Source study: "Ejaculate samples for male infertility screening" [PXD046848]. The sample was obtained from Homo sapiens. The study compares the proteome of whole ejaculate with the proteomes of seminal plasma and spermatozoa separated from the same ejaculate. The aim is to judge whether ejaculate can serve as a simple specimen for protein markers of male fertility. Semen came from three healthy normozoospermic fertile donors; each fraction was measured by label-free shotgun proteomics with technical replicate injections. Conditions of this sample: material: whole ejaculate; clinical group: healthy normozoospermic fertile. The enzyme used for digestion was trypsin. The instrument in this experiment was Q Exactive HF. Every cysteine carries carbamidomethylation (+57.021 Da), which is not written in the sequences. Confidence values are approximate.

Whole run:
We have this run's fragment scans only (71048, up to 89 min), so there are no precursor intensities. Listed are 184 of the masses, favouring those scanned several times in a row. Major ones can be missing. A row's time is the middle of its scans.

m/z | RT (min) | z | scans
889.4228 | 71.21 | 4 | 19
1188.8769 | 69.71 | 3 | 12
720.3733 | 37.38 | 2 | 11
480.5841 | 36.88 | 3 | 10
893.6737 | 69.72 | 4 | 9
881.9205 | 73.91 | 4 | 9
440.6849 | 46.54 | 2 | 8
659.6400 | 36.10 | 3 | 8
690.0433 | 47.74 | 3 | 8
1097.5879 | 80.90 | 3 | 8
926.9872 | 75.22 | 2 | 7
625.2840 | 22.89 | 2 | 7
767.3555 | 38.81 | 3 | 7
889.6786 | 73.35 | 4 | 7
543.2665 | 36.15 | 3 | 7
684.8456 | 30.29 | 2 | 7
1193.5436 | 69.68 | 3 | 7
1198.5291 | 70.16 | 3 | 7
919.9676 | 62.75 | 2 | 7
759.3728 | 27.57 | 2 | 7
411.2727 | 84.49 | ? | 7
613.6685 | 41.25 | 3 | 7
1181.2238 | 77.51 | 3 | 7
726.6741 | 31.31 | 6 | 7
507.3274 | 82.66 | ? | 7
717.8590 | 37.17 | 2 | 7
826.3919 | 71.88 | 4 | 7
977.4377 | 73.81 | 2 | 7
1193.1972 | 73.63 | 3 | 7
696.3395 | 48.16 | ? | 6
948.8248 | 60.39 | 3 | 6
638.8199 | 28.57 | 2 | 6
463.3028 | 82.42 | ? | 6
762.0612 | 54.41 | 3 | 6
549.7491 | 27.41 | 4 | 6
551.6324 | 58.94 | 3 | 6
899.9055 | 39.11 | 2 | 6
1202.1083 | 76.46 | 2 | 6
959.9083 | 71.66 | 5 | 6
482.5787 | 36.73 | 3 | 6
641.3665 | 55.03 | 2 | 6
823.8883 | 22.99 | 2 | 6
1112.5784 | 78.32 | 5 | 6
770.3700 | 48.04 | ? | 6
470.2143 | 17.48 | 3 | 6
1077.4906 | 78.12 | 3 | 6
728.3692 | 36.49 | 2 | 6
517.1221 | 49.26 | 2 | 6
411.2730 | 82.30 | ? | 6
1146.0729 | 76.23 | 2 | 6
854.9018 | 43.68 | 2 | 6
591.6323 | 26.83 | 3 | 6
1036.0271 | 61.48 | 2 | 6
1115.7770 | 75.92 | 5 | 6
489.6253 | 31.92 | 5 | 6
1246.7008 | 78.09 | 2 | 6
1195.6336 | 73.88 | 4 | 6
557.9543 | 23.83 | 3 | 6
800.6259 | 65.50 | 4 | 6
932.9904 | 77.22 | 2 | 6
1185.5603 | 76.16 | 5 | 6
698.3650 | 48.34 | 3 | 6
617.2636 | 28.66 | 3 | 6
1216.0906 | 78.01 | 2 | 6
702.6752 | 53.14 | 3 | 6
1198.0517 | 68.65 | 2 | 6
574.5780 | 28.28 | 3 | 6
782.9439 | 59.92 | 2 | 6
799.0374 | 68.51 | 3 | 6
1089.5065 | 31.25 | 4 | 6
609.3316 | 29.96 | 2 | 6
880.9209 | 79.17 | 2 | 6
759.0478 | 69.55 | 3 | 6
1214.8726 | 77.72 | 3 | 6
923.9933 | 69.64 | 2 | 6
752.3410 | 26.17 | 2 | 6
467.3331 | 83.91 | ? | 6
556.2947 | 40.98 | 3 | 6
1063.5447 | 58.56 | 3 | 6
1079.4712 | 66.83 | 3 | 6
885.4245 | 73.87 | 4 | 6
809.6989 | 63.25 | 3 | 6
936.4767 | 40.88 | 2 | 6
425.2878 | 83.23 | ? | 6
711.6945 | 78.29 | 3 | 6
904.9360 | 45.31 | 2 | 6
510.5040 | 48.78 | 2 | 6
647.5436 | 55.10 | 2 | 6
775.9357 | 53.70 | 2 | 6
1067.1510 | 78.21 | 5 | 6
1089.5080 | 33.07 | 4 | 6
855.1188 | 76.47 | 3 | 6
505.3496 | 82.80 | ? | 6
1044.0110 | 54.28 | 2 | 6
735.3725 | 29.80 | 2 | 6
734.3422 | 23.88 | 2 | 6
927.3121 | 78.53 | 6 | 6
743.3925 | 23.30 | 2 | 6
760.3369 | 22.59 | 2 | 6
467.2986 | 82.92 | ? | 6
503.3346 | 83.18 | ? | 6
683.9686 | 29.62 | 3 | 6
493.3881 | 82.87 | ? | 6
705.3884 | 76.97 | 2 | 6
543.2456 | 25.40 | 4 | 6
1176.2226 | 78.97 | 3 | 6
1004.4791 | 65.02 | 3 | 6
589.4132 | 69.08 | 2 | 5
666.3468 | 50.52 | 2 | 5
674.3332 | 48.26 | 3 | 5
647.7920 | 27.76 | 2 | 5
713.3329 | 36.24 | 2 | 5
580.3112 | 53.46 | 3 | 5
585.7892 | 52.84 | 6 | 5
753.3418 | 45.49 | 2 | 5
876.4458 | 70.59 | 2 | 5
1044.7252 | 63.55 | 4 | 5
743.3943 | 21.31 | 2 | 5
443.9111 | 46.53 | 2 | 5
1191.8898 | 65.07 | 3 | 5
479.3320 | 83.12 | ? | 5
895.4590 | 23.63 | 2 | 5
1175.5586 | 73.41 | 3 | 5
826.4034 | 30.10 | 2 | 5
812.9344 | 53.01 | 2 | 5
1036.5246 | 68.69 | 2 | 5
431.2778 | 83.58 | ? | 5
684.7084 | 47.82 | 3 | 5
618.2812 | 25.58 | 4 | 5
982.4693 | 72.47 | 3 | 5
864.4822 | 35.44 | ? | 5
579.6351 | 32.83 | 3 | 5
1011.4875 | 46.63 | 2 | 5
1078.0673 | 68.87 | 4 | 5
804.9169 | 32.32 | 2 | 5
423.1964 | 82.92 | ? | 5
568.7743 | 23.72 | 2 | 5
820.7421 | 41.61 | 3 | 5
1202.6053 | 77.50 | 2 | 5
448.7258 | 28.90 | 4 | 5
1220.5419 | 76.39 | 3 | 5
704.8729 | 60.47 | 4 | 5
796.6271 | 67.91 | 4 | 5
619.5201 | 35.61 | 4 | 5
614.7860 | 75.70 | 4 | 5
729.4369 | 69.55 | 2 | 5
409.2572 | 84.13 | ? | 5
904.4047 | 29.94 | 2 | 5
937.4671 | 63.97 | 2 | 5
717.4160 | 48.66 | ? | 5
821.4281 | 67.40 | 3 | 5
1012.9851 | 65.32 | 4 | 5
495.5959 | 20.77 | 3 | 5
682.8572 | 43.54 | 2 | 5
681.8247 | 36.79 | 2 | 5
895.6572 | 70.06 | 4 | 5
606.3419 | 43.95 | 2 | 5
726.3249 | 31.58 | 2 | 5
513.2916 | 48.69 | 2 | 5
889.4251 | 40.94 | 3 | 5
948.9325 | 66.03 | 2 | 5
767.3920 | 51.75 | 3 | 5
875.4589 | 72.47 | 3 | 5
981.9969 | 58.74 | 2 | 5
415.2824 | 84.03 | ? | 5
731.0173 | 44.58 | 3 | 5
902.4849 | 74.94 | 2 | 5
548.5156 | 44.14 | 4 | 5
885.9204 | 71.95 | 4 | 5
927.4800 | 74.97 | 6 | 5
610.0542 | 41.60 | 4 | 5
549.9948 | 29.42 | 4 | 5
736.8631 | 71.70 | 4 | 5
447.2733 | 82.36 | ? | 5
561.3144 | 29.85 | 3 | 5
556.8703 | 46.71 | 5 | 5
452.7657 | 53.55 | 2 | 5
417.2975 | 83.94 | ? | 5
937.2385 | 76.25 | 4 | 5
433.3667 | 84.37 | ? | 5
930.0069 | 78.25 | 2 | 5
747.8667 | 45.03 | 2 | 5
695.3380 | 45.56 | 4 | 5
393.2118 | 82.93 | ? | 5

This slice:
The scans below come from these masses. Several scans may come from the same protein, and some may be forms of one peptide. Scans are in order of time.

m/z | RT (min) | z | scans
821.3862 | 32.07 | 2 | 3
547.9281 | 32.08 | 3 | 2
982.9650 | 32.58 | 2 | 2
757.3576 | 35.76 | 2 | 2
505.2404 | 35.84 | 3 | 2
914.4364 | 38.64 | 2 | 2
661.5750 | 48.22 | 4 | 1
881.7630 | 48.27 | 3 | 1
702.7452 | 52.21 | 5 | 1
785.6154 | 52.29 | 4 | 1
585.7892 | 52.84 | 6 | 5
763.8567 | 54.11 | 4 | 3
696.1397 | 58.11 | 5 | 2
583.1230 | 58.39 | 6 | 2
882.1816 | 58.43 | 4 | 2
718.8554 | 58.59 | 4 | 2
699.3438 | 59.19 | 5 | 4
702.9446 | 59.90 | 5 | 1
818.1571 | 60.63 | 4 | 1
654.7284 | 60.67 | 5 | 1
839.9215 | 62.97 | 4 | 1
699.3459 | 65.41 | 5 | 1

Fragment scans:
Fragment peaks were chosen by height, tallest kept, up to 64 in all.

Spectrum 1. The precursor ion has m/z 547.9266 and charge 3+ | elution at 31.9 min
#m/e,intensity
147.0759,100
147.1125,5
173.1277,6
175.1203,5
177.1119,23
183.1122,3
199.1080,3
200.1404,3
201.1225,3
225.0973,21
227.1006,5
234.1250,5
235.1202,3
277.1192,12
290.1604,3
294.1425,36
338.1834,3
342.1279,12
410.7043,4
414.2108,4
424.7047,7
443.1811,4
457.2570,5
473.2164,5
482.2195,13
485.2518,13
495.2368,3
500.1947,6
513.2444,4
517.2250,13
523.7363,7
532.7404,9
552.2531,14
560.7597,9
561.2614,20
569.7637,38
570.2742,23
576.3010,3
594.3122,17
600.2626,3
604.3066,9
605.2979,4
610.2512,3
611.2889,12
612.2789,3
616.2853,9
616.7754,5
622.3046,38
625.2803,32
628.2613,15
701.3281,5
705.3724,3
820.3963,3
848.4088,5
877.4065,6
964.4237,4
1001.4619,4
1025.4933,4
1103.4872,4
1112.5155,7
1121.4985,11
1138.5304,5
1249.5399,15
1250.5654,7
Peak assignments: 147.0759: y1; 294.1425: y2; 225.0973: b2; 338.1834: b3; 485.2518: b4; 622.3046: b5; 848.4088: b7; 424.7047: b7^2+; 482.2195: b8^2+; 532.7404: b9^2+; 1121.4985: b10; 561.2614: b10^2+; 1249.5399: b11; 625.2803: b11^2+; 277.1192: y2-NH3; 234.1250: b4-H2O^2+; 604.3066: b5-H2O; 473.2164: b8-H2O^2+; 523.7363: b9-H2O^2+; 1103.4872: b10-H2O; 552.2531: b10-H2O^2+; 616.2853: b11-H2O^2+; 616.7754: b11-NH3^2+; 457.2570: a4; 594.3122: a5; 173.1277: SL-CO internal; 183.1122: SL-H2O internal; 199.1080: PE-CO internal; 201.1225: SL internal; 227.1006: PE internal; 235.1202: HP internal; 342.1279: PED internal; 500.1947: PEDTG internal
Possible sequences:
  HSLFHPEDTGQVFQ	0.99

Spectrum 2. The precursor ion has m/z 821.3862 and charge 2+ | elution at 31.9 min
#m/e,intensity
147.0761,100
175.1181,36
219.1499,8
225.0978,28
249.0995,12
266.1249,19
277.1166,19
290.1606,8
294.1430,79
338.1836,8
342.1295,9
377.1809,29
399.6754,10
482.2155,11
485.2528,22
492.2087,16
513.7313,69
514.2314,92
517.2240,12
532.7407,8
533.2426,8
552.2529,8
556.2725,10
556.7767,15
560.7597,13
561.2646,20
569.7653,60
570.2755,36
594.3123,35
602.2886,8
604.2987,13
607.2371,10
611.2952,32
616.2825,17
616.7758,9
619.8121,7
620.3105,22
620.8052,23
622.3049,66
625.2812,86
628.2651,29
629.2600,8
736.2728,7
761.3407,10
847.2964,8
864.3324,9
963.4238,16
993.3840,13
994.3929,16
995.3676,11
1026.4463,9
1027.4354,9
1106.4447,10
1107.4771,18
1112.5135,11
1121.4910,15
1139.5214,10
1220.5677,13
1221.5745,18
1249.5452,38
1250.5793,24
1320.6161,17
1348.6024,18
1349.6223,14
The same neutral mass as scan 1, at another charge and at about the same time. Recurring here: scan 1's b5, b8^2+, b9^2+, b10, b11, b11^2+, y1 and y2.
Peak assignments: 147.0761: y1; 294.1430: y2; 225.0978: b2; 338.1836: b3; 485.2528: b4; 622.3049: b5; 963.4238: b8; 482.2155: b8^2+; 532.7407: b9^2+; 1121.4910: b10; 1249.5452: b11; 625.2812: b11^2+; 1348.6024: b12; 277.1166: y2-NH3; 561.2646: y5-NH3; 1139.5214: y10-H2O; 604.2987: b5-H2O; 552.2529: b10-H2O^2+; 616.2825: b11-H2O^2+; 616.7758: b11-NH3^2+; 594.3123: a5; 342.1295: PED internal; 533.2426: b9^2+ isotope
Possible sequences:
  HSLFHPEDTGQVFQ	0.99

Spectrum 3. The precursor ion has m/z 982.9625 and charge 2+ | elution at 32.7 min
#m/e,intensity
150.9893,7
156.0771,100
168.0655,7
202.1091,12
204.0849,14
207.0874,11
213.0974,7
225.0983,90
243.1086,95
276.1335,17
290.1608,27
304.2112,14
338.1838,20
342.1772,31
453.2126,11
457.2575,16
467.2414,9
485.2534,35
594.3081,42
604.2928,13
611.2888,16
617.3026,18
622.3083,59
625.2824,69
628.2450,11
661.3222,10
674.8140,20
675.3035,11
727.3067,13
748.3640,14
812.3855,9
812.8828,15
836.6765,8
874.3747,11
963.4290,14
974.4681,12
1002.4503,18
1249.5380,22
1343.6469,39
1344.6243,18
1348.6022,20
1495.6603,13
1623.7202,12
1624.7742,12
Against scan 1, the neutral mass is about 323.15 Da heavier. Recurring here: that scan's b2, b3, b4, b5, b11 and b11^2+. Shifted by that mass: that scan's y2 to 617.3026 (y5 here).
Peak assignments: 156.0771: y1; 243.1086: y2; 342.1772: y3; 617.3026: y5; 1343.6469: y12; 225.0983: b2; 338.1838: b3; 485.2534: b4; 622.3083: b5; 963.4290: b8; 1249.5380: b11; 625.2824: b11^2+; 1348.6022: b12; 674.8140: b12^2+; 748.3640: b13^2+; 812.3855: b14^2+; 453.2126: y4-NH3; 207.0874: b2-H2O; 467.2414: b4-H2O; 604.2928: b5-H2O; 457.2575: a4; 974.4681: p-NH3^2+; 276.1335: FQ internal; 812.8828: b14^2+ isotope
Possible sequences:
  HSLFHPEDTGQVFQVSH	0.99

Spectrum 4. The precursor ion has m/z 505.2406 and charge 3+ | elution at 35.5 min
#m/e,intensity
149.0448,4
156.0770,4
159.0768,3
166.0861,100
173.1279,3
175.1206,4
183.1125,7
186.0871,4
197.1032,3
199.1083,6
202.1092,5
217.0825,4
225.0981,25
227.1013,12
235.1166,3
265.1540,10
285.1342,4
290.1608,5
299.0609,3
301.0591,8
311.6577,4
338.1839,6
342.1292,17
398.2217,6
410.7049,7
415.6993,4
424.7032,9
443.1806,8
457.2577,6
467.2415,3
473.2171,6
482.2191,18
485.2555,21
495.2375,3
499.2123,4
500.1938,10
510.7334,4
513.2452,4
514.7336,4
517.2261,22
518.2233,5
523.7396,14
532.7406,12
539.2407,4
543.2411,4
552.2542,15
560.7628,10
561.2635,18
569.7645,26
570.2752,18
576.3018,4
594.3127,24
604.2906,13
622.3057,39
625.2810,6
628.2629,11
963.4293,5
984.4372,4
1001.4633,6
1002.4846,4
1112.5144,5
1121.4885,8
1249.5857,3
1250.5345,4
Against scan 2, this peptide measures about 128.06 Da lighter. The peaks in common include scan 2's b3, b4, b5, b8, b8^2+, b9^2+, b10 and b11^2+. Shifted by that mass: scan 2's y2 to 166.0861 (y1 here).
Peak assignments: 166.0861: y1; 265.1540: y2; 225.0981: b2; 338.1839: b3; 485.2555: b4; 622.3057: b5; 311.6577: b5^2+; 424.7032: b7^2+; 963.4293: b8; 482.2191: b8^2+; 532.7406: b9^2+; 1121.4885: b10; 625.2810: b11^2+; 467.2415: b4-H2O; 604.2906: b5-H2O; 415.6993: b7-H2O^2+; 473.2171: b8-H2O^2+; 523.7396: b9-H2O^2+; 552.2542: b10-H2O^2+; 197.1032: a2; 457.2577: a4; 594.3127: a5; 159.0768: TG internal; 186.0871: GQ internal; 199.1083: PE-CO internal; 217.0825: DT internal; 227.1013: PE internal; 235.1166: HP internal; 285.1342: FH internal; 342.1292: PED internal; 500.1938: PEDTG internal
Possible sequences:
  HSLFHPEDTGQVF	0.99

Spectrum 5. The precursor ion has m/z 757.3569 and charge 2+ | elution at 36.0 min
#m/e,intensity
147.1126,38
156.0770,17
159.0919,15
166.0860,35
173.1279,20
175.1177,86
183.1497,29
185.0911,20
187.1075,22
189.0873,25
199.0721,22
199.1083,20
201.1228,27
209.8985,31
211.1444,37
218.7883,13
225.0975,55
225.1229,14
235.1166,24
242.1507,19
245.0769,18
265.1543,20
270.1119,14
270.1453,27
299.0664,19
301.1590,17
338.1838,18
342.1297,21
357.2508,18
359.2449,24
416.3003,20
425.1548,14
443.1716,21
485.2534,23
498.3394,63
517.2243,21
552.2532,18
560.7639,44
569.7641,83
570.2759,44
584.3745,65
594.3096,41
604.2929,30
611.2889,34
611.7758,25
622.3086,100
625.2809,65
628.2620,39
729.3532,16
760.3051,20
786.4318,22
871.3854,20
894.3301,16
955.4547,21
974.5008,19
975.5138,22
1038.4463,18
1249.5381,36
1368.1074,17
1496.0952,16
The same neutral mass as scan 4, in a different charge state. The peaks in common include that scan's b2, b3, b4, b5, b11^2+, y1 and y2.
Peak assignments: 166.0860: y1; 265.1543: y2; 225.0975: b2; 338.1838: b3; 485.2534: b4; 622.3086: b5; 625.2809: b11^2+; 604.2929: b5-H2O; 552.2532: b10-H2O^2+; 594.3096: a5; 342.1297: PED internal
Possible sequences:
  HSLFHPEDTGQVF	0.99

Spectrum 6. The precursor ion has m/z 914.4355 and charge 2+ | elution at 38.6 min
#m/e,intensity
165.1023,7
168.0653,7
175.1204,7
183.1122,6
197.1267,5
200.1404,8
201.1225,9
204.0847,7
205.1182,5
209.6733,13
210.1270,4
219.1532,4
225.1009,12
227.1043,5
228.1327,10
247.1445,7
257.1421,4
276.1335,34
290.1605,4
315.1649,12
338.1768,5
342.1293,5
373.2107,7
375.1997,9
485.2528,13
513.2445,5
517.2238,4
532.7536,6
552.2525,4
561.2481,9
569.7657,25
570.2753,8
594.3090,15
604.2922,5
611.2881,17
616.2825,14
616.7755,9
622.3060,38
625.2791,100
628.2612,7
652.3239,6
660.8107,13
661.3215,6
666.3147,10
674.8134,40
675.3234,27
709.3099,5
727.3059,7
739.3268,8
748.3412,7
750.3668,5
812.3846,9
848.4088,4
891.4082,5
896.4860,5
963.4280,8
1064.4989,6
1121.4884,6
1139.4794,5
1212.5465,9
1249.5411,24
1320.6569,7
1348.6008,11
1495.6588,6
Compared with scan 3, this peptide measures about 137.05 Da lighter. Recurring here: scan 3's b3, b4, b5, b8, b11, b11^2+, b12^2+ and b14^2+. Shifted by that mass: that scan's y3 to 205.1182 (y2 here).
Peak assignments: 205.1182: y2; 225.1009: b2; 338.1768: b3; 485.2528: b4; 622.3060: b5; 848.4088: b7; 963.4280: b8; 1064.4989: b9; 532.7536: b9^2+; 1121.4884: b10; 561.2481: b10^2+; 1249.5411: b11; 625.2791: b11^2+; 674.8134: b12^2+; 748.3412: b13^2+; 812.3846: b14^2+; 315.1649: y3-H2O; 604.2922: b5-H2O; 552.2525: b10-H2O^2+; 616.2825: b11-H2O^2+; 616.7755: b11-NH3^2+; 666.3147: b12-NH3^2+; 594.3090: a5; 183.1122: SL-H2O internal; 200.1404: QV-CO internal; 201.1225: SL internal; 228.1327: QV internal; 247.1445: VF internal; 276.1335: FQ internal; 342.1293: PED internal; 375.1997: QVF internal
Possible sequences:
  HSLFHPEDTGQVFQVS	0.99

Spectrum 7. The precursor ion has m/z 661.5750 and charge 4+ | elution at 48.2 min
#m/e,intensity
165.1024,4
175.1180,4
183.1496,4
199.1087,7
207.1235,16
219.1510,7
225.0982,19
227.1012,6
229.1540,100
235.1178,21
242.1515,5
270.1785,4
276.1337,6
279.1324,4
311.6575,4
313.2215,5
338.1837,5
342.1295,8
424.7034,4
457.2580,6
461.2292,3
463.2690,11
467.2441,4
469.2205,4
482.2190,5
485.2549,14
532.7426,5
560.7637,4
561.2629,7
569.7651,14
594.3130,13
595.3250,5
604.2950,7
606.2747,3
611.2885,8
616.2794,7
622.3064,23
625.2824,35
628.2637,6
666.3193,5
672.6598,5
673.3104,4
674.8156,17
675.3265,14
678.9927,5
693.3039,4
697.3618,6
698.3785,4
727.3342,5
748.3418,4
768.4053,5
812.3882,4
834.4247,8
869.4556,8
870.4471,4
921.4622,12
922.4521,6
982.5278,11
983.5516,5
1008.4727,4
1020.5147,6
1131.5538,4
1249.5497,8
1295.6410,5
Against scan 3, this peptide measures about 678.36 Da heavier. Recurring here: that scan's b2, b3, b4, b5, b11, b11^2+, b12^2+ and b14^2+. Shifted by that mass: scan 3's y1 to 834.4247 (y7 here), y2 to 921.4622 (y8 here), y3 to 1020.5147 (y9 here), y5 to 1295.6410 (y11 here).
Peak assignments: 229.1540: y2; 463.2690: y4; 697.3618: y6; 834.4247: y7; 921.4622: y8; 461.2292: y8^2+; 1020.5147: y9; 1295.6410: y11; 225.0982: b2; 338.1837: b3; 485.2549: b4; 622.3064: b5; 311.6575: b5^2+; 424.7034: b7^2+; 482.2190: b8^2+; 532.7426: b9^2+; 561.2629: b10^2+; 1249.5497: b11; 625.2824: b11^2+; 674.8156: b12^2+; 748.3418: b13^2+; 812.3882: b14^2+; 1131.5538: y10-NH3; 467.2441: b4-H2O; 604.2950: b5-H2O; 616.2794: b11-H2O^2+; 1008.4727: b18-H2O^2+; 457.2580: a4; 594.3130: a5; 199.1087: PE-CO internal; 207.1235: HP-CO internal; 227.1012: PE internal; 235.1178: HP internal; 276.1337: FQ internal; 342.1295: PED internal; 469.2205: HSFP internal
Possible sequences:
  HSLFHPEDTGQVFQVSHSFPHPL	0.99

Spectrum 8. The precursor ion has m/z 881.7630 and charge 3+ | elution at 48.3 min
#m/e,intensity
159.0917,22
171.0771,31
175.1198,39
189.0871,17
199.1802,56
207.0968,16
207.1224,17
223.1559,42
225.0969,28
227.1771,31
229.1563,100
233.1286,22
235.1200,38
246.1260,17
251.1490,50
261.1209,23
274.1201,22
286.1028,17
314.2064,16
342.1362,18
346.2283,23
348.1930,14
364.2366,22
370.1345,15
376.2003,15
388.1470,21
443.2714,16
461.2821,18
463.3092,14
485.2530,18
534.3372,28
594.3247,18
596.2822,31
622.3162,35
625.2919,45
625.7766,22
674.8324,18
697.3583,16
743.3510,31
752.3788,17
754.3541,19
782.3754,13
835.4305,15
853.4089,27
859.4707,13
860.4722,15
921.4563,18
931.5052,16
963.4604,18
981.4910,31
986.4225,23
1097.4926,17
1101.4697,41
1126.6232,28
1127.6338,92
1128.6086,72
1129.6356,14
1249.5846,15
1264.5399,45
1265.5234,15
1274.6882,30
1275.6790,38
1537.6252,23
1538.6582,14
Same neutral mass as scan 7, in a different charge state and at about the same time. Recurring here: scan 7's b2, b4, b5, b11^2+, y2, y6 and y8.
Peak assignments: 229.1563: y2; 697.3583: y6; 921.4563: y8; 225.0969: b2; 485.2530: b4; 622.3162: b5; 1249.5846: b11; 625.2919: b11^2+; 674.8324: b12^2+; 853.4089: b15-NH3^2+
Possible sequences:
  HSLFHPEDTGQVFQVSHSFPHPL	0.70

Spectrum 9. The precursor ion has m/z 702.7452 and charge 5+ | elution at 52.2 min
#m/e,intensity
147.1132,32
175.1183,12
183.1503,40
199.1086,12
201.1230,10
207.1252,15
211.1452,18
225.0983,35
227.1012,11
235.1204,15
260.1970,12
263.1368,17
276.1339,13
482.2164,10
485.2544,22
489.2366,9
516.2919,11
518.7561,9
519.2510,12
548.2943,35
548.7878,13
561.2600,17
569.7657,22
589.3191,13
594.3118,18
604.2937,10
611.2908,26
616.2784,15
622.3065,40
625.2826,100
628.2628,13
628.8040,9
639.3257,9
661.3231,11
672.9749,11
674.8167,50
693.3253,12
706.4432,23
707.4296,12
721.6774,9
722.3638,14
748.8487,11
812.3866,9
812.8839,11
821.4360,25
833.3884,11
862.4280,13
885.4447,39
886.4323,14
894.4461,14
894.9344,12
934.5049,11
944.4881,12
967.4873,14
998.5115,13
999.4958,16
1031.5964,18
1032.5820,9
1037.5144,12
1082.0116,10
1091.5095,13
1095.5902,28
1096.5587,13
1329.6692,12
Compared with scan 7, the neutral mass is about 866.42 Da heavier. Recurring here: scan 7's b2, b4, b5, b8^2+, b10^2+, b11^2+, b12^2+ and b14^2+. Moved by the same mass, divided by the ion's charge: that scan's y2 to 1095.5902 (y9 here), y4 to 1329.6692 (y11 here), y8^2+ to 894.4461 (y15^2+ here).
Peak assignments: 147.1132: y1; 260.1970: y2; 722.3638: y6; 885.4447: y7; 998.5115: y8; 1095.5902: y9; 548.2943: y9^2+; 1329.6692: y11; 894.4461: y15^2+; 225.0983: b2; 485.2544: b4; 622.3065: b5; 482.2164: b8^2+; 561.2600: b10^2+; 625.2826: b11^2+; 674.8167: b12^2+; 812.3866: b14^2+; 821.4360: y7-CH4SO; 516.2919: y9-CH4SO^2+; 999.4958: y17-NH3^2+; 604.2937: b5-H2O; 616.2784: b11-H2O^2+; 1082.0116: b19-H2O^2+; 594.3118: a5; 183.1503: PL-CO internal; 199.1086: PE-CO internal; 201.1230: SL internal; 207.1252: HP-CO internal; 211.1452: PL internal; 227.1012: PE internal; 235.1204: HP internal; 276.1339: FQ internal; 489.2366: PLYD internal; 812.8839: b14^2+ isotope
Possible sequences:
  HSLFHPEDTGQVFQVSHSFPHPLYDM[Oxidation]SLLK	0.99

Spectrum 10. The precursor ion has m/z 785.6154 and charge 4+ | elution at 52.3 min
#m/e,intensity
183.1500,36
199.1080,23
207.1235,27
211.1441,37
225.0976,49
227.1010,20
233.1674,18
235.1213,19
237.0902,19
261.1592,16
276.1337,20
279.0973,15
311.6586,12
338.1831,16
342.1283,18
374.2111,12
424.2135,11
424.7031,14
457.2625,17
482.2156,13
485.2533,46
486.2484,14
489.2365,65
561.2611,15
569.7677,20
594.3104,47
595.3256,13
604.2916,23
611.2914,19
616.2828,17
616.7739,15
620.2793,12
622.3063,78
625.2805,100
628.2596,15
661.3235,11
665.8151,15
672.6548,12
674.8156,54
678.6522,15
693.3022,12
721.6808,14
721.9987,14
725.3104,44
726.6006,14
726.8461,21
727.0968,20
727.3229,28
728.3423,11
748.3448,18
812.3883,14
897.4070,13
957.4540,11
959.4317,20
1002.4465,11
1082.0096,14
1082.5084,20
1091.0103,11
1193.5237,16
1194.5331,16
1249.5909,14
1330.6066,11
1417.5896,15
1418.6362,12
Against scan 7, the neutral mass is about 496.16 Da heavier. Recurring here: scan 7's b5^2+, b7^2+, b8^2+, b10^2+, b11^2+, b12^2+, b13^2+ and b14^2+. Shifted by that mass: that scan's y2 to 725.3104 (y6 here), y4 to 959.4317 (y8 here), y6 to 1193.5237 (y10 here), y7 to 1330.6066 (y11 here).
Peak assignments: 237.0902: y2; 628.2596: y5; 725.3104: y6; 959.4317: y8; 1193.5237: y10; 1330.6066: y11; 225.0976: b2; 338.1831: b3; 485.2533: b4; 622.3063: b5; 311.6586: b5^2+; 424.7031: b7^2+; 482.2156: b8^2+; 561.2611: b10^2+; 625.2805: b11^2+; 674.8156: b12^2+; 748.3448: b13^2+; 812.3883: b14^2+; 678.6522: b18^3+; 1091.0103: b19^2+; 604.2916: b5-H2O; 616.2828: b11-H2O^2+; 616.7739: b11-NH3^2+; 665.8151: b12-H2O^2+; 1082.0096: b19-H2O^2+; 1082.5084: b19-NH3^2+; 594.3104: a5; 183.1500: PL-CO internal; 199.1080: PE-CO internal; 211.1441: PL internal; 227.1010: PE internal; 261.1592: LF internal; 276.1337: FQ internal; 279.0973: YD internal; 342.1283: PED internal; 489.2365: PLYD internal; 1194.5331: y10 isotope
Possible sequences:
  HSLFHPEDTGQVFQVSHSFPHPLYDMS	0.99

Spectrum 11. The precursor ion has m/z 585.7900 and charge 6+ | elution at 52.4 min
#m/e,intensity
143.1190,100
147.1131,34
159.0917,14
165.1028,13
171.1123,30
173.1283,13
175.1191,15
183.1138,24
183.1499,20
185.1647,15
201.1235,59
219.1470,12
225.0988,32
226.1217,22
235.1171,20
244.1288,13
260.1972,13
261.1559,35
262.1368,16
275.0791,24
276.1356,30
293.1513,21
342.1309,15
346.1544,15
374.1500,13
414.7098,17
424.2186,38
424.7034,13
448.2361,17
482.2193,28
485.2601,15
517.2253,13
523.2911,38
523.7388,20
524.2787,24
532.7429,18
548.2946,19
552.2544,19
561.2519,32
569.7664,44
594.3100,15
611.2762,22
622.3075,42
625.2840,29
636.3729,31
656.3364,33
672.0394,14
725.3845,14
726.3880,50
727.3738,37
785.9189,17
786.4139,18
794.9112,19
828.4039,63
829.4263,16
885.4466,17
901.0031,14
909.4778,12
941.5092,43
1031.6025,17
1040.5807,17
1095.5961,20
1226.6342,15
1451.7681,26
The same neutral mass as scan 9, in a different charge state and at about the same time. The peaks in common include that scan's b8^2+, b10^2+, b11^2+, y1, y2, y7, y9 and y9^2+.
Peak assignments: 147.1131: y1; 260.1972: y2; 885.4466: y7; 1095.5961: y9; 548.2946: y9^2+; 225.0988: b2; 485.2601: b4; 622.3075: b5; 424.7034: b7^2+; 482.2193: b8^2+; 532.7429: b9^2+; 561.2519: b10^2+; 625.2840: b11^2+; 656.3364: y11-H2O^2+; 523.7388: b9-H2O^2+; 552.2544: b10-H2O^2+; 342.1309: PED internal
Possible sequences:
  HSLFHPEDTGQVFQVSHSFPHPLYDM[Oxidation]SLLK	0.90

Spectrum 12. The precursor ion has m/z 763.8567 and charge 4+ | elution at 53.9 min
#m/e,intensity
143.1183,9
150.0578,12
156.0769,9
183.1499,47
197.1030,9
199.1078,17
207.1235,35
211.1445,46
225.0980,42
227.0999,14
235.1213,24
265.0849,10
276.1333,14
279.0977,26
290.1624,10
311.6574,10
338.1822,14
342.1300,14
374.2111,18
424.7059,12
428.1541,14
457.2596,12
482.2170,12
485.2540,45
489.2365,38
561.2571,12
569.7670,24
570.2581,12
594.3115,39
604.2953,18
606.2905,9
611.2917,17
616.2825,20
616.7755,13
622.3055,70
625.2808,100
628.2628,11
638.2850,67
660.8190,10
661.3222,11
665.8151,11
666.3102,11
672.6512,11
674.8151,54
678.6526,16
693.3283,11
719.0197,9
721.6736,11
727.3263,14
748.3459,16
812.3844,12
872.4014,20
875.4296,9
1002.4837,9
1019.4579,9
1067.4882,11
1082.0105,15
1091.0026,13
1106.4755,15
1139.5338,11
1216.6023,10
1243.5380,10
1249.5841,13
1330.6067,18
Against scan 10, this peptide measures about 87.03 Da lighter. Shared peaks include that scan's b8^2+, b10^2+, b11^2+, b12^2+, b13^2+, b14^2+, b18^3+ and b19^2+. Moved by the same mass: scan 10's y2 to 150.0578 (y1 here), y6 to 638.2850 (y5 here), y8 to 872.4014 (y7 here), y10 to 1106.4755 (y9 here).
Peak assignments: 150.0578: y1; 265.0849: y2; 428.1541: y3; 638.2850: y5; 872.4014: y7; 1019.4579: y8; 1106.4755: y9; 1243.5380: y10; 1330.6067: y11; 225.0980: b2; 338.1822: b3; 485.2540: b4; 622.3055: b5; 311.6574: b5^2+; 424.7059: b7^2+; 482.2170: b8^2+; 561.2571: b10^2+; 1249.5841: b11; 625.2808: b11^2+; 674.8151: b12^2+; 748.3459: b13^2+; 812.3844: b14^2+; 678.6526: b18^3+; 1091.0026: b19^2+; 1139.5338: b20^2+; 604.2953: b5-H2O; 616.2825: b11-H2O^2+; 616.7755: b11-NH3^2+; 665.8151: b12-H2O^2+; 666.3102: b12-NH3^2+; 1082.0105: b19-H2O^2+; 197.1030: a2; 594.3115: a5; 183.1499: PL-CO internal; 199.1078: PE-CO internal; 211.1445: PL internal; 227.0999: PE internal; 276.1333: FQ internal; 279.0977: YD internal; 342.1300: PED internal; 489.2365: PLYD internal
Possible sequences:
  HSLFHPEDTGQVFQVSHSFPHPLYDM	0.99

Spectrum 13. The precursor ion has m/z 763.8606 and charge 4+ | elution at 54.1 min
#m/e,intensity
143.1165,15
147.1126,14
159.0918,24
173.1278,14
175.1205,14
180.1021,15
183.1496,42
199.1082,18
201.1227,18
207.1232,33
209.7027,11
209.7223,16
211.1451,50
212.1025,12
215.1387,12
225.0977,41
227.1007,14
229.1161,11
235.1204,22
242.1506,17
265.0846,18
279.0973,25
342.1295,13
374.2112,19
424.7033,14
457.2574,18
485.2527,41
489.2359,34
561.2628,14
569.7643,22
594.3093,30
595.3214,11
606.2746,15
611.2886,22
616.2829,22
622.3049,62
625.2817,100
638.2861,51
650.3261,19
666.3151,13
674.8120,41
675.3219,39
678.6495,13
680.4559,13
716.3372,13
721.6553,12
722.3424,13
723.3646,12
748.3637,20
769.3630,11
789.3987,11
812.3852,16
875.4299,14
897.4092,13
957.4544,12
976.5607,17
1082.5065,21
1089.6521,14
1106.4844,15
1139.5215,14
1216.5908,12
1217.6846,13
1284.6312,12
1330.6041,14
The same precursor as scan 12 and at about the same time. The peaks in common include that scan's b13^2+, b14^2+, b18^3+, b20^2+, y2, y5, y9 and y11.
Peak assignments: 265.0846: y2; 638.2861: y5; 1106.4844: y9; 1330.6041: y11; 225.0977: b2; 485.2527: b4; 622.3049: b5; 424.7033: b7^2+; 561.2628: b10^2+; 625.2817: b11^2+; 674.8120: b12^2+; 748.3637: b13^2+; 812.3852: b14^2+; 678.6495: b18^3+; 1139.5215: b20^2+; 957.4544: y16-H2O^2+; 616.2829: b11-H2O^2+; 666.3151: b12-NH3^2+; 1082.5065: b19-NH3^2+; 457.2574: a4; 594.3093: a5; 342.1295: PED internal; 489.2359: PLYD internal
Possible sequences:
  HSLFHPEDTGQVFQVSHSFPHPLYDM	0.99

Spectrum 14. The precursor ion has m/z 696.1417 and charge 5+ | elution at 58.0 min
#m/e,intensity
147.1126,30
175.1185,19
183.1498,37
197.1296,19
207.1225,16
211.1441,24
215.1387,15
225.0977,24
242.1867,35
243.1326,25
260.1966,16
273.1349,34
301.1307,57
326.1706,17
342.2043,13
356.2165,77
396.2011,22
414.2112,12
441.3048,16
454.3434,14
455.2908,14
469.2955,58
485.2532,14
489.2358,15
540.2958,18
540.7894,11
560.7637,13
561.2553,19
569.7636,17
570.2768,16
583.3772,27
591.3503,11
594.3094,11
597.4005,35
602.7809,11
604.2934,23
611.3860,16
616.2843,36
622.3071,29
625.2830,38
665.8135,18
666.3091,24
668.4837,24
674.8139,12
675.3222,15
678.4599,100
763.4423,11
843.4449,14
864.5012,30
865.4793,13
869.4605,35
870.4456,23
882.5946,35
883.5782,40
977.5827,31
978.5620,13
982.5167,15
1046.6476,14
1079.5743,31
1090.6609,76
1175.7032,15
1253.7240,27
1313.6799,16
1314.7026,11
Peak assignments: 147.1126: y1; 260.1966: y2; 591.3503: y5; 869.4605: y7; 982.5167: y8; 1079.5743: y9; 540.2958: y9^2+; 1313.6799: y11; 225.0977: b2; 485.2532: b4; 243.1326: b4^2+; 622.3071: b5; 561.2553: b10^2+; 625.2830: b11^2+; 674.8139: b12^2+; 242.1867: y2-H2O; 604.2934: b5-H2O; 616.2843: b11-H2O^2+; 665.8135: b12-H2O^2+; 666.3091: b12-NH3^2+; 594.3094: a5; 489.2358: PLYD internal
Possible sequences:
  HSLFHPEDTGQVFQ[Ammonia-loss]VSHSFPHPLYDMSLLK	0.35

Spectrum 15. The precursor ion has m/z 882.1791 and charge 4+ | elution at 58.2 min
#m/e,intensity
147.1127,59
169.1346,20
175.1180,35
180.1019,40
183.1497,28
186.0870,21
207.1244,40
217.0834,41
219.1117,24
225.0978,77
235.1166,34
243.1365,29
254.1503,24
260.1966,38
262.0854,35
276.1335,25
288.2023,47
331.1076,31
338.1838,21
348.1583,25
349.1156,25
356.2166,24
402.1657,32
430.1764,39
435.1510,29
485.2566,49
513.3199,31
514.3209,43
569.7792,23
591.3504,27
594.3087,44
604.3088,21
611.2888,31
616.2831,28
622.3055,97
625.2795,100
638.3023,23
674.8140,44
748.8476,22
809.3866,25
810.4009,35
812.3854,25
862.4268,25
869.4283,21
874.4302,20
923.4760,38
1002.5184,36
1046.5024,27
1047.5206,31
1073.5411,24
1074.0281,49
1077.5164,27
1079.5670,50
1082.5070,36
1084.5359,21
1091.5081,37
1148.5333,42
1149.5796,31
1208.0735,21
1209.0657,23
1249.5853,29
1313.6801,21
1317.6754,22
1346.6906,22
Peak assignments: -
Possible sequences: unknown

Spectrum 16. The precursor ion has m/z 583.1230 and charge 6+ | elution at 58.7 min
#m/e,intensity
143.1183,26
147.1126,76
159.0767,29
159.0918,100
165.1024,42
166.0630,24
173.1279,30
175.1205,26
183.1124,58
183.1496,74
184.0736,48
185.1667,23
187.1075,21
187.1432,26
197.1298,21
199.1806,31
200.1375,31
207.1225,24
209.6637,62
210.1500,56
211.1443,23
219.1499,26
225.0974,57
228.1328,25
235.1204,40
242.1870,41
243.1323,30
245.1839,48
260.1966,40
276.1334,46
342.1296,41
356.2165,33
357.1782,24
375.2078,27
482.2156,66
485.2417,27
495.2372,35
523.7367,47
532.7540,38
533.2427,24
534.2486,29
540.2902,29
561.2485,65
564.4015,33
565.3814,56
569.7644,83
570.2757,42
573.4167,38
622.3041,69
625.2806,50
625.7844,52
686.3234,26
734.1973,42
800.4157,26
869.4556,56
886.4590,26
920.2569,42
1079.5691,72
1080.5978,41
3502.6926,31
Against scan 9, this peptide measures about 16.00 Da lighter. Shared peaks include that scan's b2, b4, b5, b8^2+, b10^2+, b11^2+, y1 and y2. Moved by the same mass, divided by the ion's charge: that scan's y7 to 869.4556, y9^2+ to 540.2902, y15^2+ to 886.4590.
Peak assignments: 147.1126: y1; 260.1966: y2; 187.1432: y3^2+; 869.4556: y7; 1079.5691: y9; 540.2902: y9^2+; 886.4590: y15^2+; 225.0974: b2; 485.2417: b4; 243.1323: b4^2+; 622.3041: b5; 482.2156: b8^2+; 532.7540: b9^2+; 561.2485: b10^2+; 625.2806: b11^2+; 242.1870: y2-H2O; 523.7367: b9-H2O^2+; 342.1296: PED internal; 625.7844: b11^2+ isotope
Possible sequences:
  HSLFHPEDTGQVFQVSHSFPHPLYDMSLLK	0.90

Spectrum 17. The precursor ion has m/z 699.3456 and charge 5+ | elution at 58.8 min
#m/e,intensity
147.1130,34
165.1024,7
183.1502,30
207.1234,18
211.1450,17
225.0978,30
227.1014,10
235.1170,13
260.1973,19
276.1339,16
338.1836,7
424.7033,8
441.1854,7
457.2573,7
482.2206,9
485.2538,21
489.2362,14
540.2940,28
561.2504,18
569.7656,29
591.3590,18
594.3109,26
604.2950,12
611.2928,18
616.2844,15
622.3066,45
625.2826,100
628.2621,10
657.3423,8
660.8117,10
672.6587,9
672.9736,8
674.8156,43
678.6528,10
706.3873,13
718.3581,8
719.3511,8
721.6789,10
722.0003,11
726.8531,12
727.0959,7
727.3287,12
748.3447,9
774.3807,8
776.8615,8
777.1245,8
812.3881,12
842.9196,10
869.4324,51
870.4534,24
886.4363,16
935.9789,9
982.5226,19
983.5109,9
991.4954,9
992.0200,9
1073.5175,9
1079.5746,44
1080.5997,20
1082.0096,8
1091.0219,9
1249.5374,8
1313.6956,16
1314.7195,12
Relative to scan 9, this peptide measures about 17.00 Da lighter. The peaks in common include that scan's b4, b5, b8^2+, b10^2+, b11^2+, b12^2+, y1 and y2.
Peak assignments: 147.1130: y1; 260.1973: y2; 591.3590: y5; 706.3873: y6; 869.4324: y7; 982.5226: y8; 1079.5746: y9; 540.2940: y9^2+; 1313.6956: y11; 657.3423: y11^2+; 225.0978: b2; 338.1836: b3; 485.2538: b4; 622.3066: b5; 719.3511: b6; 424.7033: b7^2+; 482.2206: b8^2+; 561.2504: b10^2+; 1249.5374: b11; 625.2826: b11^2+; 674.8156: b12^2+; 748.3447: b13^2+; 727.3287: b19^3+; 604.2950: b5-H2O; 616.2844: b11-H2O^2+; 457.2573: a4; 594.3109: a5; 183.1502: PL-CO internal; 207.1234: HP-CO internal; 211.1450: PL internal; 227.1014: PE internal; 235.1170: HP internal; 489.2362: PLYD internal
Possible sequences:
  HSLFHPEDTGQVFQ[Ammonia-loss]VSH[Oxidation]SFPHPLYDMSLLK	0.75

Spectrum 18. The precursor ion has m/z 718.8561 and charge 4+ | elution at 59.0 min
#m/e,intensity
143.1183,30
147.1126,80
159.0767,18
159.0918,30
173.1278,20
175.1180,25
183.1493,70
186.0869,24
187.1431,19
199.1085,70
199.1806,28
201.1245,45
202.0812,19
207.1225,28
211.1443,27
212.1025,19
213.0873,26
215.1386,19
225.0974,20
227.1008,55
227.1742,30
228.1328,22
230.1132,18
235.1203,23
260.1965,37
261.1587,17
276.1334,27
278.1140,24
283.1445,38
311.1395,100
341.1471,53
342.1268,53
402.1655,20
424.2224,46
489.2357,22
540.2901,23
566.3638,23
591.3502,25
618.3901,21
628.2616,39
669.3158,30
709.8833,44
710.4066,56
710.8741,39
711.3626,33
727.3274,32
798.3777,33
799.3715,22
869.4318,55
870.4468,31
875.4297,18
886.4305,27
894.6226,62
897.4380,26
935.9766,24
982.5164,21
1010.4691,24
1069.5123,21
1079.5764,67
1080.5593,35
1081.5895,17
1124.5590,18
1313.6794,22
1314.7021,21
Against scan 16, this peptide measures about 621.30 Da lighter. Recurring here: scan 16's y1, y2, y3^2+, y9 and y9^2+.
Peak assignments: 147.1126: y1; 260.1965: y2; 187.1431: y3^2+; 591.3502: y5; 869.4318: y7; 982.5164: y8; 1079.5764: y9; 540.2901: y9^2+; 1313.6794: y11; 886.4305: y15^2+; 935.9766: y16^2+; 227.1008: b2; 342.1268: b3; 628.2616: b6; 727.3274: b7; 199.1085: a2
Possible sequences:
  PEDTGQVFQVSHSFPHPLYDMSLLK	0.99

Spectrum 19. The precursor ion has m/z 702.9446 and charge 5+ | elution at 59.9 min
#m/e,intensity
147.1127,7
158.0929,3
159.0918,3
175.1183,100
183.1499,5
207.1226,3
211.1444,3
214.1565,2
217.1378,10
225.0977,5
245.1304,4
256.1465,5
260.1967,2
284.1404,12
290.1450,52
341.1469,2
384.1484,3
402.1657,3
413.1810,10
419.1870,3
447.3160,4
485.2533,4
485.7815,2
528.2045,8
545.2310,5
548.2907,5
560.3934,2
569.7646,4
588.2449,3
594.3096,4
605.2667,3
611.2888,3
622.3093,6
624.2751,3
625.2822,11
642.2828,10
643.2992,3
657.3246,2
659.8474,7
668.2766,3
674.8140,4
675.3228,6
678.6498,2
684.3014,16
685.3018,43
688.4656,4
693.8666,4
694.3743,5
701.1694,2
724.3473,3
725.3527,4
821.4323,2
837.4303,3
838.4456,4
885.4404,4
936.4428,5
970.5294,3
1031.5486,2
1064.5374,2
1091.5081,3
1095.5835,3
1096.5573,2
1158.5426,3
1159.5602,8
Peak assignments: 147.1127: y1; 260.1967: y2; 885.4404: y7; 1095.5835: y9; 548.2907: y9^2+; 225.0977: b2; 485.2533: b4; 622.3093: b5; 625.2822: b11^2+; 674.8140: b12^2+; 678.6498: b18^3+
Possible sequences:
  HSLFHPEDTGQVFQVSHSFPHPLYDM[Oxidation]SLLK via the M+1 peak	0.80
  HSLFHPEDTGQVFQ[Deamidated]VSHSFPHPLYDM[Oxidation]SLLK	0.10

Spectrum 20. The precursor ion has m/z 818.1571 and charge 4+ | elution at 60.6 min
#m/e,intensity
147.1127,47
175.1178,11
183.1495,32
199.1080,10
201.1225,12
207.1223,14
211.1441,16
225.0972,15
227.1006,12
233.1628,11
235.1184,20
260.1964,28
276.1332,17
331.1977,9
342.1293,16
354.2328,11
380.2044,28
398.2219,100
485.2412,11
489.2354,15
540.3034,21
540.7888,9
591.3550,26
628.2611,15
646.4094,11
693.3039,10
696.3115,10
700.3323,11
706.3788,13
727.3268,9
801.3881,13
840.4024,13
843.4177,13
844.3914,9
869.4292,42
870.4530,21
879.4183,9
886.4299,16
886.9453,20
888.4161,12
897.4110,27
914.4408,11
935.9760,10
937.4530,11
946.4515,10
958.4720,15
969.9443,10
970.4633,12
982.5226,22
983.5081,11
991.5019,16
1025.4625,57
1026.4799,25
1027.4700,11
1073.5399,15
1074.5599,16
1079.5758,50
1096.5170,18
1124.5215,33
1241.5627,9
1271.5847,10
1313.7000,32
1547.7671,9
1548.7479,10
Relative to scan 16, this peptide measures about 224.10 Da lighter. Recurring here: scan 16's y1, y2, y9 and y9^2+.
Peak assignments: 147.1127: y1; 260.1964: y2; 591.3550: y5; 706.3788: y6; 869.4292: y7; 982.5226: y8; 1079.5758: y9; 540.3034: y9^2+; 1313.7000: y11; 1547.7671: y13; 886.4299: y15^2+; 935.9760: y16^2+; 1073.5399: y18^2+; 398.2219: b3; 840.4024: b7; 897.4110: b8; 1025.4625: b9; 1124.5215: b10; 1271.5847: b11; 700.3323: b12^2+; 937.4530: b24^3+; 991.5019: y17-NH3^2+; 380.2044: b3-H2O; 969.9443: b17-H2O^2+; 970.4633: b17-NH3^2+; 233.1628: a2; 183.1495: PL-CO internal; 199.1080: PE-CO internal; 201.1225: SL internal; 207.1223: HP-CO internal; 211.1441: PL internal; 225.0972: SH internal; 227.1006: PE internal; 235.1184: HP internal; 276.1332: FQ internal; 342.1293: PED internal; 489.2354: PLYD internal
Possible sequences:
  LFHPEDTGQVFQVSHSFPHPLYDMSLLK	0.99

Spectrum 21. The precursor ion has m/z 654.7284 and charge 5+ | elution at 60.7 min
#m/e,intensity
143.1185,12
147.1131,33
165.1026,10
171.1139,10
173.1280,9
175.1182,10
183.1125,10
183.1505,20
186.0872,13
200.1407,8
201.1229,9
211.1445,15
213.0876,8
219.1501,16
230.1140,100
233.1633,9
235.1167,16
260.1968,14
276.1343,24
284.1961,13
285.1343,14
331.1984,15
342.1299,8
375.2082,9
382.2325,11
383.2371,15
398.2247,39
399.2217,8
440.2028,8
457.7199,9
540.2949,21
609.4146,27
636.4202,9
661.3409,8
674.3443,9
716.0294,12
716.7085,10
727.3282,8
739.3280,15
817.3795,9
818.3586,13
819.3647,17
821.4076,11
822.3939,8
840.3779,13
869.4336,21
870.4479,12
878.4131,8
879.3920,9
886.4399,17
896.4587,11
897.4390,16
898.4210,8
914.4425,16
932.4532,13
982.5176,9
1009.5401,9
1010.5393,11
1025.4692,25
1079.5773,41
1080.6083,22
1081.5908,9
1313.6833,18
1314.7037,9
Same neutral mass as scan 20, in a different charge state and at about the same time. The peaks in common include that scan's y1, y2, y7, y8, y9, y9^2+, y11 and y15^2+.
Peak assignments: 147.1131: y1; 260.1968: y2; 869.4336: y7; 982.5176: y8; 1079.5773: y9; 540.2949: y9^2+; 1313.6833: y11; 886.4399: y15^2+; 716.0294: y18^3+; 398.2247: b3; 739.3280: b6; 840.3779: b7; 1025.4692: b9; 822.3939: b7-H2O; 879.3920: b8-H2O; 440.2028: b8-H2O^2+; 233.1633: a2; 342.1299: PED internal
Possible sequences:
  LFHPEDTGQVFQVSHSFPHPLYDMSLLK	0.90

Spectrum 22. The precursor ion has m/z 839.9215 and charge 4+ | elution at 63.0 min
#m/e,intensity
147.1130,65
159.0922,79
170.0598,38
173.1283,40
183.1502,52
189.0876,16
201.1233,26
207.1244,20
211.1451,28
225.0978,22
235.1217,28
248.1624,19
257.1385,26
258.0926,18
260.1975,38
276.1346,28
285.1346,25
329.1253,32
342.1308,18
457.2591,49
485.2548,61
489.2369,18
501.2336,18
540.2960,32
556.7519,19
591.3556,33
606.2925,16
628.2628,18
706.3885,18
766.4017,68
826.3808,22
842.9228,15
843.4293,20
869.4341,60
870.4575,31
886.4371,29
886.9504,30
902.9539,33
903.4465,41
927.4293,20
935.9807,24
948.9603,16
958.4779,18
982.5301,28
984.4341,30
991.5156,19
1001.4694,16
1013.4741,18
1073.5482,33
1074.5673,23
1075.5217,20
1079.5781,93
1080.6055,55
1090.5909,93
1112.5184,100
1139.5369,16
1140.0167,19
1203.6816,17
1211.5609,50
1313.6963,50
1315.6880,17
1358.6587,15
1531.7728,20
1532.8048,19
Compared with scan 21, the neutral mass is about 87.05 Da heavier. Recurring here: that scan's y1, y2, y7, y8, y9, y9^2+, y11 and y15^2+. Shifted by that mass: that scan's b6 to 826.3808 (b7 here), b7 to 927.4293 (b8 here), b9 to 1112.5184 (b10 here).
Peak assignments: 147.1130: y1; 260.1975: y2; 591.3556: y5; 706.3885: y6; 869.4341: y7; 982.5301: y8; 1079.5781: y9; 540.2960: y9^2+; 1313.6963: y11; 842.9228: y14^2+; 886.4371: y15^2+; 935.9807: y16^2+; 1073.5482: y18^2+; 201.1233: b2; 485.2548: b4; 826.3808: b7; 927.4293: b8; 984.4341: b9; 1112.5184: b10; 556.7519: b10^2+; 1211.5609: b11; 606.2925: b11^2+; 1358.6587: b12; 948.9603: b17^2+; 1139.5369: b20^2+; 1013.4741: b18-H2O^2+; 173.1283: a2; 457.2591: a4; 183.1502: PL-CO internal; 207.1244: HP-CO internal; 211.1451: PL internal; 225.0978: SH internal; 235.1217: HP internal; 257.1385: FH-CO internal; 276.1346: FQ internal; 285.1346: FH internal; 342.1308: PED internal; 489.2369: PLYD internal; 628.2628: PEDTGQ internal; 843.4293: y14^2+ isotope
Possible sequences:
  SLFHPEDTGQVFQVSHSFPHPLYDMSLLK	0.99

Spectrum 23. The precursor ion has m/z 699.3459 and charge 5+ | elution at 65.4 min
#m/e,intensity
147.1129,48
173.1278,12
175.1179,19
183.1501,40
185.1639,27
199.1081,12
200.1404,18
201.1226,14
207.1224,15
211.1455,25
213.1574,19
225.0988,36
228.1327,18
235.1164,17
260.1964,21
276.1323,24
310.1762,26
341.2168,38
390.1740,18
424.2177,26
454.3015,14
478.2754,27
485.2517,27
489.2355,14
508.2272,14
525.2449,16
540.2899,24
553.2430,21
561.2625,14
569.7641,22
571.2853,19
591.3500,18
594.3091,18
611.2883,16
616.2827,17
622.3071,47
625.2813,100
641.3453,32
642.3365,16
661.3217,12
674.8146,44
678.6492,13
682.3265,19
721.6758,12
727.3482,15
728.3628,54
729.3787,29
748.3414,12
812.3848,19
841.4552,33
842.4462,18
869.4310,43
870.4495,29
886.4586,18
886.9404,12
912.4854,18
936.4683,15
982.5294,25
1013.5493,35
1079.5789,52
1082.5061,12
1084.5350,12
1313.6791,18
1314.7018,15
Peak assignments: -
Possible sequences: no reliable match

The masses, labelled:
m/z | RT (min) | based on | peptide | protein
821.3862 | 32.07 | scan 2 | HSLFHPEDTGQVFQ | KLK3
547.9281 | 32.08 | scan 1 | HSLFHPEDTGQVFQ | KLK3
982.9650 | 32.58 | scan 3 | HSLFHPEDTGQVFQVSH | KLK3
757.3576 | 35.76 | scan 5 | HSLFHPEDTGQVF | KLK3
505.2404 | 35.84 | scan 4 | HSLFHPEDTGQVF | KLK3
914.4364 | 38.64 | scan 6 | HSLFHPEDTGQVFQVS | KLK3
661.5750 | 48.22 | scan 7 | HSLFHPEDTGQVFQVSHSFPHPL | KLK3
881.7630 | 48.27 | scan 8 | HSLFHPEDTGQVFQVSHSFPHPL (uncertain) | KLK3, if the peptide is right
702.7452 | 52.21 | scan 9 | HSLFHPEDTGQVFQVSHSFPHPLYDM[Oxidation]SLLK | KLK3
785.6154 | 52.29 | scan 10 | HSLFHPEDTGQVFQVSHSFPHPLYDMS | KLK3
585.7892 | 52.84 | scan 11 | HSLFHPEDTGQVFQVSHSFPHPLYDM[Oxidation]SLLK | KLK3
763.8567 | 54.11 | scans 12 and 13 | HSLFHPEDTGQVFQVSHSFPHPLYDM | KLK3
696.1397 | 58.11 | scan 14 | HSLFHPEDTGQVFQ[Ammonia-loss]VSHSFPHPLYDMSLLK (only a guess) | KLK3, if the peptide is right
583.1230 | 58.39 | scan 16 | HSLFHPEDTGQVFQVSHSFPHPLYDMSLLK | KLK3
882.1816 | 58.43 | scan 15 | unassigned | -
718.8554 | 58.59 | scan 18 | PEDTGQVFQVSHSFPHPLYDMSLLK | KLK3
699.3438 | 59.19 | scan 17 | HSLFHPEDTGQVFQ[Ammonia-loss]VSH[Oxidation]SFPHPLYDMSLLK (uncertain) | KLK3, if the peptide is right
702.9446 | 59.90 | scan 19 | HSLFHPEDTGQVFQVSHSFPHPLYDM[Oxidation]SLLK via the M+1 peak (uncertain) | KLK3
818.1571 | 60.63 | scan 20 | LFHPEDTGQVFQVSHSFPHPLYDMSLLK | KLK3
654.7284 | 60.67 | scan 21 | LFHPEDTGQVFQVSHSFPHPLYDMSLLK | KLK3
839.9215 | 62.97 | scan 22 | SLFHPEDTGQVFQVSHSFPHPLYDMSLLK | KLK3
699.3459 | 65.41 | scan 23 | unassigned | -

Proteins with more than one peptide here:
- Scans 1, 2, 3, 4, 5, 6, 7, 9, 10, 11, 12, 13, 16, 18, 19, 20, 21 and 22: 11 peptides of Prostate-specific antigen (KLK3, P07288). These scans cover residues 78-107 of its 261 residues. Scans 8, 14 and 17 may belong here too.